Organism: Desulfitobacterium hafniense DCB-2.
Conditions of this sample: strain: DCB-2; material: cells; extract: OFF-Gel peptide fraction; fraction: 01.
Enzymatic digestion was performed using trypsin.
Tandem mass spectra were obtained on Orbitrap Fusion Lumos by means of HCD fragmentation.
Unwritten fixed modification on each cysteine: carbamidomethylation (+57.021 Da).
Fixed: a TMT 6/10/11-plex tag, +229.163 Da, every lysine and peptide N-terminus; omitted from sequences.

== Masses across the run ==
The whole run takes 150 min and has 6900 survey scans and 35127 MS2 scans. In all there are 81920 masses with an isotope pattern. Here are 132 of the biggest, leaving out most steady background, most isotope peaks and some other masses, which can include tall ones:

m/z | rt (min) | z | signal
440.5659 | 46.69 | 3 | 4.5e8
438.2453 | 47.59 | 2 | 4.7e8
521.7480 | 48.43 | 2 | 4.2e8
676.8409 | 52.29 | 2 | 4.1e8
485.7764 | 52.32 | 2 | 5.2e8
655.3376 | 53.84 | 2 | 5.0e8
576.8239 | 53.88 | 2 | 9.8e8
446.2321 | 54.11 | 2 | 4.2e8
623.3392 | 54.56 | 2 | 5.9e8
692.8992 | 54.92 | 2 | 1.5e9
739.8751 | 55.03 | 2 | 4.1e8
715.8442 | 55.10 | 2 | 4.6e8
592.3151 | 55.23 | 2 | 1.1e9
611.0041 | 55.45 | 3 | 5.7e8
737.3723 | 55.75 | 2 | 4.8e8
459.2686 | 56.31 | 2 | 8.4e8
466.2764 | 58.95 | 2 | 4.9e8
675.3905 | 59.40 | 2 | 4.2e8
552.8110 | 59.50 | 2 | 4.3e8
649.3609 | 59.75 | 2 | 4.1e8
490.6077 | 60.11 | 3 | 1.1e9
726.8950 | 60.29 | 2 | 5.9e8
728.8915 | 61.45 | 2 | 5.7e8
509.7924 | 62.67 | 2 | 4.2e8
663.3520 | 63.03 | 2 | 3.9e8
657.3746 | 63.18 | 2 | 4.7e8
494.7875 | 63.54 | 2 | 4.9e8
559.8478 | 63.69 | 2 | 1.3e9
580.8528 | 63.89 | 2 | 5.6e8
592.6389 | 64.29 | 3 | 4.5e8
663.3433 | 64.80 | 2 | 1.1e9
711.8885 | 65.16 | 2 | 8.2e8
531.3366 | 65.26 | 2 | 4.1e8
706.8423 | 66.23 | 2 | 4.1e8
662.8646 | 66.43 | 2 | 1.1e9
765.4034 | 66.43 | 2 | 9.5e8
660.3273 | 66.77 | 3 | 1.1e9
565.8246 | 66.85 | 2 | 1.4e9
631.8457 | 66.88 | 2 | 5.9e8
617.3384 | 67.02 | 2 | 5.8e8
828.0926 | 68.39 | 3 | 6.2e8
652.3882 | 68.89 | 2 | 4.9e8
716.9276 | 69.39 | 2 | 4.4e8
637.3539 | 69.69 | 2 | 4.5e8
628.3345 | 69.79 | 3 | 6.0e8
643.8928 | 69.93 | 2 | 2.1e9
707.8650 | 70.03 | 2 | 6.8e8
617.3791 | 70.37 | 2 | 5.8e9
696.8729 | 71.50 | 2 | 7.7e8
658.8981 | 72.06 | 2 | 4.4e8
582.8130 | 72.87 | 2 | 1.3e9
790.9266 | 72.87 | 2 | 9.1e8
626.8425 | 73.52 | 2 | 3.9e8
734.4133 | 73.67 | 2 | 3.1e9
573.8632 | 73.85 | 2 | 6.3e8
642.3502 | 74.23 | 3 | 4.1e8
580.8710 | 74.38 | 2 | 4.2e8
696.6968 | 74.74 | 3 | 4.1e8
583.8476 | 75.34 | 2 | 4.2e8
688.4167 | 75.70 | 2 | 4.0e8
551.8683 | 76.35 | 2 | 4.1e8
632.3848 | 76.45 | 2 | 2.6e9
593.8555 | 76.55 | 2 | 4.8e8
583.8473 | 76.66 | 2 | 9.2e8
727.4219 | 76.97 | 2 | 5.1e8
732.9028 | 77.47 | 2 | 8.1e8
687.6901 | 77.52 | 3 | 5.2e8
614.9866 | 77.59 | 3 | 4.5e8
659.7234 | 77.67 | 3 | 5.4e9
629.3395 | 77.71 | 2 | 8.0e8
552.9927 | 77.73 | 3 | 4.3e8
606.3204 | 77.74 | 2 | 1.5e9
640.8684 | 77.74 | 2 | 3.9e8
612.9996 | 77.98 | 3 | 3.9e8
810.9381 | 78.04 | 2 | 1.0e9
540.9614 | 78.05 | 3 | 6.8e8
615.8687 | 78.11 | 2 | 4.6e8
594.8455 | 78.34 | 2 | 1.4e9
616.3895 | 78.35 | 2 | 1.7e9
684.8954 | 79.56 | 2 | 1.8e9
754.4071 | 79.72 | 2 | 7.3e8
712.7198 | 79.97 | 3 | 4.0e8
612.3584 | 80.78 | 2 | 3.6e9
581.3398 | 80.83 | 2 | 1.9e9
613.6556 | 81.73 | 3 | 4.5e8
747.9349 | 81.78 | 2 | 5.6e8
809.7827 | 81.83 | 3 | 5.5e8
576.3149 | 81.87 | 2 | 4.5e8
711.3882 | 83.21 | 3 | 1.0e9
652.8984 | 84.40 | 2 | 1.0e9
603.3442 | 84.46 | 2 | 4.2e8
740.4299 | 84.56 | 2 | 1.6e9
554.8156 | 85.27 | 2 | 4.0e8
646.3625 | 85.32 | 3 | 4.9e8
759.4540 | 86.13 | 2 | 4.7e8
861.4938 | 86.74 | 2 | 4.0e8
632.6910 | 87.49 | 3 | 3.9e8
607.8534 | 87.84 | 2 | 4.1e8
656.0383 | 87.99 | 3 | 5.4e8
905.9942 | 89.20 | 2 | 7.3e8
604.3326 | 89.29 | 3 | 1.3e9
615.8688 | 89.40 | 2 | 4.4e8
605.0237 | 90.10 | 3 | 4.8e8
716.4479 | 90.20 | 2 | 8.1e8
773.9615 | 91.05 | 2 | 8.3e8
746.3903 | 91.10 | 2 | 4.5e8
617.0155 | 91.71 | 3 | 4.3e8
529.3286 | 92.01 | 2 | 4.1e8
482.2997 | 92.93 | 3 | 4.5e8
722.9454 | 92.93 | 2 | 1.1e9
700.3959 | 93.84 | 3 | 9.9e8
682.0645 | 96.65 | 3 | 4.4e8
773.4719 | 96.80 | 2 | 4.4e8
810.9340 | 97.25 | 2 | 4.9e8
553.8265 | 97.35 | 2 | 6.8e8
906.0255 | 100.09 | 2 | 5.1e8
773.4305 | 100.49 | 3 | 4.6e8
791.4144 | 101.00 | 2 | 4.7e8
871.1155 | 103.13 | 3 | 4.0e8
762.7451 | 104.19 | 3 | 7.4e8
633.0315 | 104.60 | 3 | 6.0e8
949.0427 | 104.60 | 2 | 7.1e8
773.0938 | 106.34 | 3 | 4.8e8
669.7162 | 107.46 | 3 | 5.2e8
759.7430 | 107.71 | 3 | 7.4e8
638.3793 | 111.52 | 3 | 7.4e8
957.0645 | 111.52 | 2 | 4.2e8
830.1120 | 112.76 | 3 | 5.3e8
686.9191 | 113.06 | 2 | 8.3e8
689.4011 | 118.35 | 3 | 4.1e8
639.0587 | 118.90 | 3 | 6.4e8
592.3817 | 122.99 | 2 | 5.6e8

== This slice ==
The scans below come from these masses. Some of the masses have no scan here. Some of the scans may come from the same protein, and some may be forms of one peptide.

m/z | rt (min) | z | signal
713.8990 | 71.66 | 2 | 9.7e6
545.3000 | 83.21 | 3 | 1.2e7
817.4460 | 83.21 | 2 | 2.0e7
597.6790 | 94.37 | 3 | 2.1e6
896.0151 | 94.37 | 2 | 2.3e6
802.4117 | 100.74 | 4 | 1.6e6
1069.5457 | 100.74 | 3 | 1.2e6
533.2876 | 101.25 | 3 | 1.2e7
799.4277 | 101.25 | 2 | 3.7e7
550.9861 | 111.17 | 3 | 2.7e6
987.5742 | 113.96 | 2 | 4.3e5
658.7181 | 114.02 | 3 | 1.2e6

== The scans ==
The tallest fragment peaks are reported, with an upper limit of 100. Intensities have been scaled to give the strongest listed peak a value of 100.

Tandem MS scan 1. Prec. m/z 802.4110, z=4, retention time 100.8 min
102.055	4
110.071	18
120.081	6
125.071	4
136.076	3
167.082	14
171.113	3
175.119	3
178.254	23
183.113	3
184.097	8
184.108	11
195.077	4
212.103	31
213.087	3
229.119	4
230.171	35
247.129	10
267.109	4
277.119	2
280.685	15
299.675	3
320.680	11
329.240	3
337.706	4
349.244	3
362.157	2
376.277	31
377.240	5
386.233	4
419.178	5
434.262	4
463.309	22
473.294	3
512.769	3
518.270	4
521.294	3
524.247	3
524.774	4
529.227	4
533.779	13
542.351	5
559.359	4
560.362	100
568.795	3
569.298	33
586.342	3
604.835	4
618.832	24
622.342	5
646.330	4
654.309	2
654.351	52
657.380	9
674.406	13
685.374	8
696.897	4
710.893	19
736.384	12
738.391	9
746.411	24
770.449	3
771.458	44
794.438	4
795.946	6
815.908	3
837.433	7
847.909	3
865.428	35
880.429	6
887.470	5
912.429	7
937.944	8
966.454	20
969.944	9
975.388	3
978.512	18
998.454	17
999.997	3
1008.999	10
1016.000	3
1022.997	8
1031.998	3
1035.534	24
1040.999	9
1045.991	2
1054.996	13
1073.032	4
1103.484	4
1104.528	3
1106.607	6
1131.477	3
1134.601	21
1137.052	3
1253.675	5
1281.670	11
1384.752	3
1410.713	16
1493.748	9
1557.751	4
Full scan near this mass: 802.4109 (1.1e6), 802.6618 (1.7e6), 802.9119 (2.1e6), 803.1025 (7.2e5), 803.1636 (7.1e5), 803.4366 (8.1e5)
Ions assigned: y1 +K at 376.277, y2 +S at 463.309, y3 +P at 560.362, y3²⁺ at 280.685, y4 +N at 674.406, y4²⁺ at 337.706, y5 +P at 771.458, y5²⁺ at 386.233, b1 +F at 377.240, b2 +G at 434.262, b3 +S at 521.294, b4 +T at 622.342, b5 +N at 736.384, b6 +E at 865.428, b7 +I at 978.512, b8 +G at 1035.534, b9 +V at 1134.601, b10 +F at 1281.670, b11 +E at 1410.713, b12 +M[Oxidation] at 1557.751, b13²⁺ +H at 847.909, b14²⁺ +E at 912.429, b15²⁺ +D at 969.944, b16²⁺ +G at 998.454, b17²⁺ +L at 1054.996, b18²⁺ +V at 1104.528, y3-H2O at 542.351, y4-NH3 at 657.380, b12-CH4SO at 1493.748, b17-H2O²⁺ at 1045.991, a1 at 349.244, a6 at 837.433, a9 at 1106.607, a10 at 1253.675, internal IG at 171.113, internal PN-CO at 184.108, internal PN at 212.103, internal VE at 229.119, internal HE at 267.109, internal FE at 277.119, Imm-E at 102.055, Imm-H at 110.071, Imm-F at 120.081, intact tag at 230.171
Candidate: FGSTNEIGVFEM[Oxidation]HEDGLVEVPNPSK [0.99]

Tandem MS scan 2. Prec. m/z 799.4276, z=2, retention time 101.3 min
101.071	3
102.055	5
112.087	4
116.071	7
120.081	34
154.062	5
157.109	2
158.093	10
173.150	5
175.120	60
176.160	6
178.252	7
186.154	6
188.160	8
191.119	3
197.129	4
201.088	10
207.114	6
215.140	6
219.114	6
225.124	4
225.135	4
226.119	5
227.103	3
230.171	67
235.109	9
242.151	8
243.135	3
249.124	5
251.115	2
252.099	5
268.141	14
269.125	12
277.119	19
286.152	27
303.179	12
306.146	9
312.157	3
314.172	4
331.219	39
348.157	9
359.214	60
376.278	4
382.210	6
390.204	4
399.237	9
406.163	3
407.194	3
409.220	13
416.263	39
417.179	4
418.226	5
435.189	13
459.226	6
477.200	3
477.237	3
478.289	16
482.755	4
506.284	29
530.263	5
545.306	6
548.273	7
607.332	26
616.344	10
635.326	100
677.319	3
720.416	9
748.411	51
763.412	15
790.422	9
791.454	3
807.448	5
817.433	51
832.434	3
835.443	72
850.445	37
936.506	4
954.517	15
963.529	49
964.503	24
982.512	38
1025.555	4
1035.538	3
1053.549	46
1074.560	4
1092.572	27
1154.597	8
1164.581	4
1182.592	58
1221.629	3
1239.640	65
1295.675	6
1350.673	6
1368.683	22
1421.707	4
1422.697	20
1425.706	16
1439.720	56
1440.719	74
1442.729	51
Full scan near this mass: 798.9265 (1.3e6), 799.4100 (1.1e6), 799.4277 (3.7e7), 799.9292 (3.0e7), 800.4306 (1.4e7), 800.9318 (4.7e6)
Ions assigned: y1 +R at 175.120, y2 +Q at 303.179, y3 +I at 416.263, y4 +E at 545.306, y5 +A at 616.344, y6 +F at 763.412, y6²⁺ at 382.210, y7 +S at 850.445, y8 +I at 963.529, y9 +E at 1092.572, y10 +F at 1239.640, b1 +E at 359.214, b2 +F at 506.284, b3 +E at 635.326, b4 +I at 748.411, b5 +S at 835.443, b6 +F at 982.512, b7 +A at 1053.549, b8 +E at 1182.592, b9 +I at 1295.675, y1-H2O at 157.109, y1-NH3 at 158.093, y2-NH3 at 286.152, y3-NH3 at 399.237, y7-H2O at 832.434, y9-H2O at 1074.560, y10-H2O at 1221.629, b5-H2O at 817.433, b6-H2O at 964.503, b7-H2O at 1035.538, b8-H2O at 1164.581, a1 at 331.219, a2 at 478.289, a3 at 607.332, a4 at 720.416, a5 at 807.448, a6 at 954.517, a7 at 1025.555, a8 at 1154.597, precursor-H2O²⁺ at 790.422, internal FA-CO at 191.119, internal AE at 201.088, internal SF-CO at 207.114, internal EI-CO at 215.140, internal FA at 219.114, internal EI-H2O at 225.124, internal SF at 235.109, internal IQ at 242.151, internal EI at 243.135, internal FE-CO at 249.124, internal FE at 277.119, internal SFA at 306.146, internal AEI at 314.172, internal FAE at 348.157, internal FEI at 390.204, internal SFAE at 435.189, internal FEIS at 477.237, Imm-Q at 101.071, Imm-E at 102.055, Imm-R-NH3 at 112.087, Imm-F at 120.081, intact tag at 230.171
Candidate: EFEISFAEIQR [0.99]

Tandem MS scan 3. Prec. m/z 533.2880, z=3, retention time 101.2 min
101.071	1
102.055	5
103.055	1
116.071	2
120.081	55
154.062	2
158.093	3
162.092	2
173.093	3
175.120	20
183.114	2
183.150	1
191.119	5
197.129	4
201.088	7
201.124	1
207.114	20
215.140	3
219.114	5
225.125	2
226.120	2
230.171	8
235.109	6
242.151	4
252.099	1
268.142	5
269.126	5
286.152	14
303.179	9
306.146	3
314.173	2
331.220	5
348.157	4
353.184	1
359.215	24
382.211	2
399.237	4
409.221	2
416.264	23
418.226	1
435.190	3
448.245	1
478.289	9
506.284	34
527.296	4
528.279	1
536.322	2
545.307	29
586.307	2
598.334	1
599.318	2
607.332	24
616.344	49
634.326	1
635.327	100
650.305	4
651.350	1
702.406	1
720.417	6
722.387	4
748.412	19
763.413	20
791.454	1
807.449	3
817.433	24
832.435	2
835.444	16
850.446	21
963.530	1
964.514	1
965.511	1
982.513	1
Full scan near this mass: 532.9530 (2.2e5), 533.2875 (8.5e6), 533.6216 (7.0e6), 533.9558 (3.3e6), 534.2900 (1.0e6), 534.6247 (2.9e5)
The same neutral mass as scan 2, in a different charge state and at about the same time. Shared peaks include scan 2's y2, y3, y4, y5, y6, y6²⁺, y7 and y8.
Ions assigned: y1 +R at 175.120, y2 +Q at 303.179, y3 +I at 416.264, y4 +E at 545.307, y5 +A at 616.344, y6 +F at 763.413, y6²⁺ at 382.211, y7 +S at 850.446, y8 +I at 963.530, b1 +E at 359.215, b2 +F at 506.284, b3 +E at 635.327, b4 +I at 748.412, b5 +S at 835.444, b6 +F at 982.513, y1-NH3 at 158.093, y2-NH3 at 286.152, y3-NH3 at 399.237, y4-H2O at 527.296, y4-NH3 at 528.279, y5-H2O at 598.334, y5-NH3 at 599.318, y7-H2O at 832.435, b5-H2O at 817.433, a1 at 331.220, a2 at 478.289, a3 at 607.332, a4 at 720.417, a5 at 807.449, internal AE-CO at 173.093, internal IS-H2O at 183.114, internal FA-CO at 191.119, internal AE at 201.088, internal IS at 201.124, internal SF-CO at 207.114, internal FA at 219.114, internal SF at 235.109, internal IQ at 242.151, internal SFA at 306.146, internal AEI at 314.173, internal FAE at 348.157, internal SFAE at 435.190, Imm-Q at 101.071, Imm-E at 102.055, Imm-F at 120.081, intact tag at 230.171
Candidate: EFEISFAEIQR [0.99]

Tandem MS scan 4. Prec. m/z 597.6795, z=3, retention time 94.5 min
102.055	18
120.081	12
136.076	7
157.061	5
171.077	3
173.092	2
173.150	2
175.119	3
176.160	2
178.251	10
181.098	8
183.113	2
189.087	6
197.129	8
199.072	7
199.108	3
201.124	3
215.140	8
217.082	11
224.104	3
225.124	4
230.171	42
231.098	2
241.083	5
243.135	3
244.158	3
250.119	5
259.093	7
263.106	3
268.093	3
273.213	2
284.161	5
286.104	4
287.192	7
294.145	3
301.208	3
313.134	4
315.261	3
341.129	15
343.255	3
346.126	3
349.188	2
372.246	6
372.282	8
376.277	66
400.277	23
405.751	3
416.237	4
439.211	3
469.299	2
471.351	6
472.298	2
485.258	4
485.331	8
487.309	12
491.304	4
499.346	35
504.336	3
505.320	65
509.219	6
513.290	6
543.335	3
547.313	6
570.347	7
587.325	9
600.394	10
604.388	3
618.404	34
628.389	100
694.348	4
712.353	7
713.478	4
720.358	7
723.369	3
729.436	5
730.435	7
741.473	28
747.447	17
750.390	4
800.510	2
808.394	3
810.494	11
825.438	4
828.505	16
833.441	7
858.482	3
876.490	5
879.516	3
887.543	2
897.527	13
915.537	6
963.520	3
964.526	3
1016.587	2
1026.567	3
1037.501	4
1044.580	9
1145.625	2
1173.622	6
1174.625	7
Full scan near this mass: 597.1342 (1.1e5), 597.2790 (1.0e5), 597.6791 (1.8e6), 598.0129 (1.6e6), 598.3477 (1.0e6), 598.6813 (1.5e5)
Ions assigned: y1 +K at 376.277, y2 +E at 505.320, y3 +L at 618.404, y4 +E at 747.447, y5 +E at 876.490, y6 +S at 963.520, b1 +G at 287.192, b2 +L at 400.277, b3 +V at 499.346, b4 +E at 628.389, b5 +L at 741.473, b6 +S at 828.505, b7 +S at 915.537, b8 +E at 1044.580, b9 +E at 1173.622, y2-H2O at 487.309, y2-H2O²⁺ at 244.158, y3-H2O at 600.394, y4-H2O at 729.436, y5-H2O at 858.482, y8-H2O at 1145.625, b6-H2O at 810.494, b7-H2O at 897.527, b8-H2O at 1026.567, a2 at 372.282, a3 at 471.351, a5 at 713.478, a6 at 800.510, a7 at 887.543, a8 at 1016.587, internal LS-H2O at 183.113, internal SE-CO at 189.087, internal SE-H2O at 199.072, internal LS at 201.124, internal EL-CO at 215.140, internal SE at 217.082, internal EL-H2O at 225.124, internal EE-CO at 231.098, internal EE-H2O at 241.083, internal EL at 243.135, internal EE at 259.093, internal SEE at 346.126, Imm-E at 102.055, intact tag at 230.171, y6 isotope at 964.526, b9 isotope at 1174.625
Candidate: GLVELSSEELEK [0.99]

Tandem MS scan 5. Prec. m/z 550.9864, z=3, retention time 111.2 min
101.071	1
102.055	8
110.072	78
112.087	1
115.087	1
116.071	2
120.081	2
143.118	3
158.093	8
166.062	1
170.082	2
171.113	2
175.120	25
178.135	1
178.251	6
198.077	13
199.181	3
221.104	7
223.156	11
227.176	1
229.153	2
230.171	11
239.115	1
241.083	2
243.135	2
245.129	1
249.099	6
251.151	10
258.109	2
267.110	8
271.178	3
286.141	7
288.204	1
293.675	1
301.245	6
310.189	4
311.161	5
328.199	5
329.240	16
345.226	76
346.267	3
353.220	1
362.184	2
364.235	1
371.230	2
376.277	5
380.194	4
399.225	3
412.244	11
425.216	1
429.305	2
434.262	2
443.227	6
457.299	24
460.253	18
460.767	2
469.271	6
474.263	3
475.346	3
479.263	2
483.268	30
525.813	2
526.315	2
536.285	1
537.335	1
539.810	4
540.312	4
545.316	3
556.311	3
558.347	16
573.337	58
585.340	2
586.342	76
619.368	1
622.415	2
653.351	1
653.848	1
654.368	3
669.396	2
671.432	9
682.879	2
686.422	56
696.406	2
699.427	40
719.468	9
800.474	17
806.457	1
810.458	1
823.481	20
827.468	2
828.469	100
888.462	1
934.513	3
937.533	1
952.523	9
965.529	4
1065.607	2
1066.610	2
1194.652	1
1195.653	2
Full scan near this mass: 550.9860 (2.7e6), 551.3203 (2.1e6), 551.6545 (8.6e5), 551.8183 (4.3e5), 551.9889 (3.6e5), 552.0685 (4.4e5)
Ions assigned: y1 +R at 175.120, y2 +L at 288.204, y3 +G at 345.226, y4 +D at 460.253, y5 +I at 573.337, y6 +L at 686.422, y7 +H at 823.481, y7²⁺ at 412.244, y8 +E at 952.523, y9 +L at 1065.607, y10 +E at 1194.652, b1 +V at 329.240, b2 +Q at 457.299, b3 +E at 586.342, b4 +L at 699.427, b5 +E at 828.469, b6 +H at 965.529, b6²⁺ at 483.268, b7²⁺ +L at 539.810, y1-NH3 at 158.093, y2-NH3 at 271.178, y3-NH3 at 328.199, y4-NH3 at 443.227, y5-NH3 at 556.311, y6-NH3 at 669.396, y7-NH3 at 806.457, y8-H2O at 934.513, y11-NH3²⁺ at 653.351, b5-H2O at 810.458, b6-H2O²⁺ at 474.263, a1 at 301.245, a2 at 429.305, a3 at 558.347, a4 at 671.432, a5 at 800.474, a6 at 937.533, precursor-NH3³⁺ at 545.316, internal GL-CO at 143.118, internal GL at 171.113, internal LI-CO at 199.181, internal HL-CO at 223.156, internal LI at 227.176, internal EH-CO at 239.115, internal EL at 243.135, internal EH-H2O at 249.099, internal HL at 251.151, internal QE at 258.109, internal EH at 267.110, internal IDG at 286.141, internal LEH-H2O at 362.184, internal HLI at 364.235, internal LEH at 380.194, internal LIDG at 399.225, internal HLID at 479.263, Imm-Q at 101.071, Imm-E at 102.055, Imm-H at 110.072, Imm-R-NH3 at 112.087, intact tag at 230.171, b7²⁺ isotope at 540.312, y11-NH3²⁺ isotope at 653.848, y9 isotope at 1066.610, y10 isotope at 1195.653
Candidate: VQELEHLIDGLR [0.99]

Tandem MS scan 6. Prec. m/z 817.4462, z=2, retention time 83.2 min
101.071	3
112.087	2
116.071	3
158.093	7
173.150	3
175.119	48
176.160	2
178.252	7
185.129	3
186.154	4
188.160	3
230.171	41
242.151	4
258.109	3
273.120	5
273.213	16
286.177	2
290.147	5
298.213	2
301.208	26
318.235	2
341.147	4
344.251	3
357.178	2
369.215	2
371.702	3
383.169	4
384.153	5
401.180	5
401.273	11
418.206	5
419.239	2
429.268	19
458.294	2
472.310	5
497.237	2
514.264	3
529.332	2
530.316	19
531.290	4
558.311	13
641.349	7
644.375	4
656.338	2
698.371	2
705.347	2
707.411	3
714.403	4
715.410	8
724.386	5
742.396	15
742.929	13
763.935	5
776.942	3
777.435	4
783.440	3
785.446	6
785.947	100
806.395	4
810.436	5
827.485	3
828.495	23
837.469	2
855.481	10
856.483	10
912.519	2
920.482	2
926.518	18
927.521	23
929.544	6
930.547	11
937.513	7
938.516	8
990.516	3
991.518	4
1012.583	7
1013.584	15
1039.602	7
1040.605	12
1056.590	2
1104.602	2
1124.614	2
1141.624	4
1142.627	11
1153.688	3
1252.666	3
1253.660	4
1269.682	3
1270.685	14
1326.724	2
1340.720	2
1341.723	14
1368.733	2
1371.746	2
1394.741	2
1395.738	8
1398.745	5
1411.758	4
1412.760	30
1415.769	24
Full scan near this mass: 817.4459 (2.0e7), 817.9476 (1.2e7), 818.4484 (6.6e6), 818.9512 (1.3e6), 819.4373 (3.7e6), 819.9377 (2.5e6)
Ions assigned: y1 +R at 175.119, y2 +D at 290.147, y3 +Q at 418.206, y4 +L at 531.290, y5 +L at 644.375, y6 +A at 715.410, y7 +I at 828.495, y8 +T at 929.544, b1 +A at 301.208, b2 +Q at 429.268, b3 +E at 558.311, b4 +M[Oxidation] at 705.347, b5 +T at 806.395, b7 +IA at 990.516, y1-NH3 at 158.093, y2-NH3 at 273.120, y3-NH3 at 401.180, y4-NH3 at 514.264, y8-NH3 at 912.519, y9-CH4SO at 1012.583, y10-CH4SO at 1141.624, y11-CH4SO at 1269.682, b4-CH4SO at 641.349, b5-CH4SO at 742.396, b6-CH4SO at 855.481, b7-CH4SO at 926.518, b8-CH4SO at 1039.602, b10-H2O at 1326.724, a1 at 273.213, a2 at 401.273, a3 at 530.316, precursor-CH4SO²⁺ at 785.446, internal TIA at 286.177, internal IAL at 298.213, internal LQD at 357.178, Imm-Q at 101.071, Imm-R-NH3 at 112.087, intact tag at 230.171, b6-CH4SO isotope at 856.483, b7 isotope at 991.518
Candidate: AQEM[Oxidation]TIALLQDR [0.99]

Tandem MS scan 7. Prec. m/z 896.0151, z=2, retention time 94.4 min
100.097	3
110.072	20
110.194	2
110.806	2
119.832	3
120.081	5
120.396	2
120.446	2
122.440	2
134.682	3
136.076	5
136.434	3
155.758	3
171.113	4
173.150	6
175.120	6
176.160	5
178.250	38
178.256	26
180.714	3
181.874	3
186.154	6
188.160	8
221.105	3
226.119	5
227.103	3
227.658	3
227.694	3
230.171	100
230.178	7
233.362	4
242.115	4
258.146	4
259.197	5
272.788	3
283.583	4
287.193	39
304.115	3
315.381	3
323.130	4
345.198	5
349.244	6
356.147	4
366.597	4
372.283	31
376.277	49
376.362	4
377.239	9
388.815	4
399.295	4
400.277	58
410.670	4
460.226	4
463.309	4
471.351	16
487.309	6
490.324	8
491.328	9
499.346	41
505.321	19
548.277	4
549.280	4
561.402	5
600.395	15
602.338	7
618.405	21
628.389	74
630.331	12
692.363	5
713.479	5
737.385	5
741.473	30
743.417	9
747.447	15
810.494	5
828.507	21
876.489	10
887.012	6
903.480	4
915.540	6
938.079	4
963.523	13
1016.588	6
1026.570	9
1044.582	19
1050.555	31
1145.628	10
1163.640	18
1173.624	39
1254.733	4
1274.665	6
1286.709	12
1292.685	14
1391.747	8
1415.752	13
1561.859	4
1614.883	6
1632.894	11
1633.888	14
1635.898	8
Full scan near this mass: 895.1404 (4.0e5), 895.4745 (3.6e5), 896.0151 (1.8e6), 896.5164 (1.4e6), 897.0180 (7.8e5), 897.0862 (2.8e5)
The same neutral mass as scan 4, at another charge and at about the same time. Shared peaks include that scan's b8, b9, y1, y2, y3, y4, y5 and y6.
Ions assigned: y1 +K at 376.277, y2 +E at 505.321, y3 +L at 618.405, y4 +E at 747.447, y5 +E at 876.489, y6 +S at 963.523, y7 +S at 1050.555, y8 +L at 1163.640, y9 +E at 1292.685, y10 +V at 1391.747, b1 +G at 287.193, b2 +L at 400.277, b3 +V at 499.346, b4 +E at 628.389, b5 +L at 741.473, b6 +S at 828.507, b7 +S at 915.540, b8 +E at 1044.582, b9 +E at 1173.624, b10 +L at 1286.709, b11 +E at 1415.752, y2-H2O at 487.309, y3-H2O at 600.395, y8-H2O at 1145.628, y9-H2O at 1274.665, b6-H2O at 810.494, b8-H2O at 1026.570, a1 at 259.197, a2 at 372.283, a3 at 471.351, a5 at 713.479, a8 at 1016.588, precursor-H2O²⁺ at 887.012, internal SSE at 304.115, intact tag at 230.171
Candidate: GLVELSSEELEK [0.99]

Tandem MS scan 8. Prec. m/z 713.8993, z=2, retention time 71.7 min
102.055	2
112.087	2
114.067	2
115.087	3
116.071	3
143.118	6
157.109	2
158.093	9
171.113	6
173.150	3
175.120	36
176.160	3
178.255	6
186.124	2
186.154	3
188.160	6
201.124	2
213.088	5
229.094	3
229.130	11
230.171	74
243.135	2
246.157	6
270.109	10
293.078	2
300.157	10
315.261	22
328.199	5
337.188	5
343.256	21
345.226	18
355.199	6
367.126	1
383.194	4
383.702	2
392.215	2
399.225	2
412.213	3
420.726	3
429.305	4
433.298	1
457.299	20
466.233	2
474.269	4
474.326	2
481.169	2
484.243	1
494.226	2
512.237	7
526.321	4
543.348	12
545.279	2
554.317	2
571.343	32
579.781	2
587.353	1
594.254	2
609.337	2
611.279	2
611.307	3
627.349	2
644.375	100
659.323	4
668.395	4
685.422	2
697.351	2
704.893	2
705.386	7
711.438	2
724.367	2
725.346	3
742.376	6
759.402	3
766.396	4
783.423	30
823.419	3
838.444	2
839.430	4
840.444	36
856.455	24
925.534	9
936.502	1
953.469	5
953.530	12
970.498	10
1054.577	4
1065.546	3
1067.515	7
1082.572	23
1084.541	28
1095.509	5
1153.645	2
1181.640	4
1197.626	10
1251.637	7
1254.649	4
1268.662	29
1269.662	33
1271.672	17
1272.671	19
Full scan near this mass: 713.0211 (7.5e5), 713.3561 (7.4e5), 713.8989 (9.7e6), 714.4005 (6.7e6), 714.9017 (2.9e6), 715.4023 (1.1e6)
Ions assigned: y1 +R at 175.120, y2 +A at 246.157, y3 +V at 345.226, y4 +E at 474.269, y5 +I at 587.353, y6 +G at 644.375, y7 +D at 759.402, y8 +P at 856.455, y9 +N at 970.498, y10 +N at 1084.541, b1 +I at 343.256, b2 +N at 457.299, b3 +N at 571.343, b4 +P at 668.395, b5 +D at 783.423, b6 +G at 840.444, b7 +I at 953.530, b8 +E at 1082.572, b9 +V at 1181.640, y1-H2O at 157.109, y1-NH3 at 158.093, y2-NH3 at 229.130, y3-NH3 at 328.199, y6-NH3 at 627.349, y7-NH3 at 742.376, y8-H2O at 838.444, y8-NH3 at 839.430, y9-NH3 at 953.469, y10-NH3 at 1067.515, b3-NH3 at 554.317, b5-NH3 at 766.396, b6-NH3 at 823.419, b7-NH3 at 936.502, b8-NH3 at 1065.546, a1 at 315.261, a2 at 429.305, a3 at 543.348, a7 at 925.534, a8 at 1054.577, a9 at 1153.645, precursor-H2O²⁺ at 704.893, precursor-NH3²⁺ at 705.386, internal GI-CO at 143.118, internal GI at 171.113, internal PD at 213.088, internal NN at 229.094, internal IE at 243.135, internal PDG at 270.109, internal GIE at 300.157, internal PDGI at 383.194, internal GIEV at 399.225, internal PDGIE at 512.237, internal PDGIEV at 611.307, Imm-E at 102.055, Imm-R-NH3 at 112.087, intact tag at 230.171
Candidate: INNPDGIEVAR [0.99]

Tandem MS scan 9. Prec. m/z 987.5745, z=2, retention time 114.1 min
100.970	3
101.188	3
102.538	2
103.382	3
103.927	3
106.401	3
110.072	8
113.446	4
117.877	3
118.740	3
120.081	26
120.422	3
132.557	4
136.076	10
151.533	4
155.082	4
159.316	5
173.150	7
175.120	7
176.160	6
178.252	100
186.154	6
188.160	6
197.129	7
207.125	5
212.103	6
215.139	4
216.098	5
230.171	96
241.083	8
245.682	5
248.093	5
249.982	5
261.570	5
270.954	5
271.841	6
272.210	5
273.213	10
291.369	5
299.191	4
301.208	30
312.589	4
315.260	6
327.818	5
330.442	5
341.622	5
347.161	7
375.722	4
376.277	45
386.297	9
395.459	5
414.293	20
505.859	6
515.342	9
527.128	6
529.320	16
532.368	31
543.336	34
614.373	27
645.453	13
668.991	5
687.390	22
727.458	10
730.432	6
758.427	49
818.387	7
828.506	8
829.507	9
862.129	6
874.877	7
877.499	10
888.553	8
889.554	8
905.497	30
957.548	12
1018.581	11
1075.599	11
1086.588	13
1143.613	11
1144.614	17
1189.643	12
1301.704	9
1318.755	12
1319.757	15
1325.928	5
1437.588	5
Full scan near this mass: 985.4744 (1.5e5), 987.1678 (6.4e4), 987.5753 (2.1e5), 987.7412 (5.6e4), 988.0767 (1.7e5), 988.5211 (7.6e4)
Ions assigned: y1 +K at 376.277, y3 +GV at 532.368, y4 +L at 645.453, y6 +GW at 888.553, b1 +A at 301.208, b2 +I at 414.293, b3 +E at 543.336, b4 +A at 614.373, b5 +L at 727.458, b6 +T at 828.506, b7 +E at 957.548, b8 +E at 1086.588, b9 +G at 1143.613, a1 at 273.213, a2 at 386.297, a3 at 515.342, intact tag at 230.171, y6 isotope at 889.554
Candidate: AIEALTEEGWLGVK [0.99]

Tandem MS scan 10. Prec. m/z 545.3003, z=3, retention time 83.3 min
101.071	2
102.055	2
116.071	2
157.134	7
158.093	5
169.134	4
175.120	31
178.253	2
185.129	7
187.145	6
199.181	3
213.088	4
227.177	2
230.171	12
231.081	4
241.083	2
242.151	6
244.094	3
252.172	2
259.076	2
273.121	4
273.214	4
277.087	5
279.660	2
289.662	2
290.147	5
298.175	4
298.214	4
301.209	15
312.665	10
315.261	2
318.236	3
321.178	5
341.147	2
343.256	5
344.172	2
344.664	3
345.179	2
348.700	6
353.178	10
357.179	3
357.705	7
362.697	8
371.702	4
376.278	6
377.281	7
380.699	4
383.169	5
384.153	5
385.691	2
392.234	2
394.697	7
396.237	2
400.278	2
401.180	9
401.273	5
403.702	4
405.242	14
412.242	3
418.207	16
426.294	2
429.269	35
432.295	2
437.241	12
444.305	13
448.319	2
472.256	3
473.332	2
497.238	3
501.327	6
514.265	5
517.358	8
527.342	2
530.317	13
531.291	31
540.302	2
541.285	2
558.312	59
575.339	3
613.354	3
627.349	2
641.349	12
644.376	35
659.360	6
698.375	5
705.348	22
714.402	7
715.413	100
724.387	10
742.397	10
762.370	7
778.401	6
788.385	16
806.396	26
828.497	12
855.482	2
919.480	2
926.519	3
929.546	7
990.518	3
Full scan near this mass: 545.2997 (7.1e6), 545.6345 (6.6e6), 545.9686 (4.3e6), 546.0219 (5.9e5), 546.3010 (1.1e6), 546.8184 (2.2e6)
The same neutral mass as scan 6, at another charge and at about the same time. Recurring here: that scan's y1, y2, y3, y4, y5, y6, y7 and y8.
Ions assigned: y1 +R at 175.120, y2 +D at 290.147, y3 +Q at 418.207, y4 +L at 531.291, y5 +L at 644.376, y6 +A at 715.413, y7 +I at 828.497, y8 +T at 929.546, b1 +A at 301.209, b2 +Q at 429.269, b3 +E at 558.312, b4 +M[Oxidation] at 705.348, b5 +T at 806.396, b6 +I at 919.480, b7 +A at 990.518, y1-NH3 at 158.093, y2-NH3 at 273.121, y3-NH3 at 401.180, y4-NH3 at 514.265, y5-NH3 at 627.349, b2-NH3 at 412.242, b3-H2O at 540.302, b3-NH3 at 541.285, b4-CH4SO at 641.349, b5-CH4SO at 742.397, b5-H2O at 788.385, b6-CH4SO at 855.482, b7-CH4SO at 926.519, a1 at 273.214, a2 at 401.273, a3 at 530.317, a5 at 778.401, internal IA-CO at 157.134, internal IA at 185.129, internal LL-CO at 199.181, internal LL at 227.177, internal LQ at 242.151, internal QD at 244.094, internal EM[Oxidation]-H2O at 259.076, internal EM[Oxidation] at 277.087, internal IAL at 298.214, internal LQD at 357.179, Imm-Q at 101.071, Imm-E at 102.055, intact tag at 230.171
Candidate: AQEM[Oxidation]TIALLQDR [0.99]

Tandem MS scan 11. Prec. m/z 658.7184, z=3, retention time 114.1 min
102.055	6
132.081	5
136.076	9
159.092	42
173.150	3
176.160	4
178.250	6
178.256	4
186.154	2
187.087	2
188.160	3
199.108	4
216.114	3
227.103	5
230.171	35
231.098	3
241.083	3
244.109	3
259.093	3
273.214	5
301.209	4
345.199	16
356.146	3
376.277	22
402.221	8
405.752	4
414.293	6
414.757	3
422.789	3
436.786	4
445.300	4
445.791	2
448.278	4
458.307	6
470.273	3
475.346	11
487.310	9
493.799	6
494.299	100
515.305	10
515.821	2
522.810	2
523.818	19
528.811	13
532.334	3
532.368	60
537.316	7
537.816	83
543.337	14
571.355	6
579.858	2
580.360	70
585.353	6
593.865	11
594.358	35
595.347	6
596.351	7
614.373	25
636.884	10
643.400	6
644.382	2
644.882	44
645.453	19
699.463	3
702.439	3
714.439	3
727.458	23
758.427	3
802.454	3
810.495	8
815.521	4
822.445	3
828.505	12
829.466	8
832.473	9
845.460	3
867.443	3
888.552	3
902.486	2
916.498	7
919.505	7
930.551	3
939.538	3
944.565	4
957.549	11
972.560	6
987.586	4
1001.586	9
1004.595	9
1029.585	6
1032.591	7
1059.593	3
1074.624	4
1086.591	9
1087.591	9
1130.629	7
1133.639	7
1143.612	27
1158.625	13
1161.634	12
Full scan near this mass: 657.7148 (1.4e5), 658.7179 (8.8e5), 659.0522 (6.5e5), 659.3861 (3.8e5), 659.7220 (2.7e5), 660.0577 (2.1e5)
Same neutral mass as scan 9, in a different charge state and at about the same time. Shared peaks include that scan's b6, b7, b8, b9, y1, y3, y4 and y6.
Ions assigned: y1 +K at 376.277, y2 +V at 475.346, y3 +G at 532.368, y4 +L at 645.453, y6 +GW at 888.552, b1 +A at 301.209, b2 +I at 414.293, b3 +E at 543.337, b4 +A at 614.373, b5 +L at 727.458, b6 +T at 828.505, b7 +E at 957.549, b8 +E at 1086.591, b9 +G at 1143.612, b6-H2O at 810.495, b7-H2O at 939.538, a1 at 273.214, a5 at 699.463, Imm-E at 102.055, Imm-W at 159.092, intact tag at 230.171, b8 isotope at 1087.591
Candidate: AIEALTEEGWLGVK [0.99]

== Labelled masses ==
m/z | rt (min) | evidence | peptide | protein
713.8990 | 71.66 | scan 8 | INNPDGIEVAR | proB
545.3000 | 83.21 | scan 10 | AQEM[Oxidation]TIALLQDR | Uncharacterized protein (B8FYU0)
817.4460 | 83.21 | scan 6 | AQEM[Oxidation]TIALLQDR | Uncharacterized protein (B8FYU0)
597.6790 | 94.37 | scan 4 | GLVELSSEELEK | proB
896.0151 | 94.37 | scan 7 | GLVELSSEELEK | proB
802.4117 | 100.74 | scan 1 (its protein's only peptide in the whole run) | FGSTNEIGVFEM[Oxidation]HEDGLVEVPNPSK | radA (rests on one peptide)
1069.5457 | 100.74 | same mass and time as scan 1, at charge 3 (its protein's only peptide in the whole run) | FGSTNEIGVFEM[Oxidation]HEDGLVEVPNPSK | radA (rests on one peptide)
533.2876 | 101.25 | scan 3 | EFEISFAEIQR | Uncharacterized protein (B8FYU0)
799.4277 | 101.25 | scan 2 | EFEISFAEIQR | Uncharacterized protein (B8FYU0)
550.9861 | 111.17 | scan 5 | VQELEHLIDGLR | Uncharacterized protein (B8FYU0)
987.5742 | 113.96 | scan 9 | AIEALTEEGWLGVK | Uncharacterized protein (B8FYU0)
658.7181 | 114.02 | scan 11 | AIEALTEEGWLGVK | Uncharacterized protein (B8FYU0)

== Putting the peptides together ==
- Scans 2, 3, 5, 6, 9, 10 and 11: 4 peptides of Uncharacterized protein (Dhaf_2990, B8FYU0). These scans cover residues 26-36, 48-61, 122-133 and 138-149 of its 160 residues.
- Scans 4, 7 and 8: 2 peptides of Glutamate 5-kinase (proB, Q24XR7). These scans cover residues 315-337 of its 369 residues.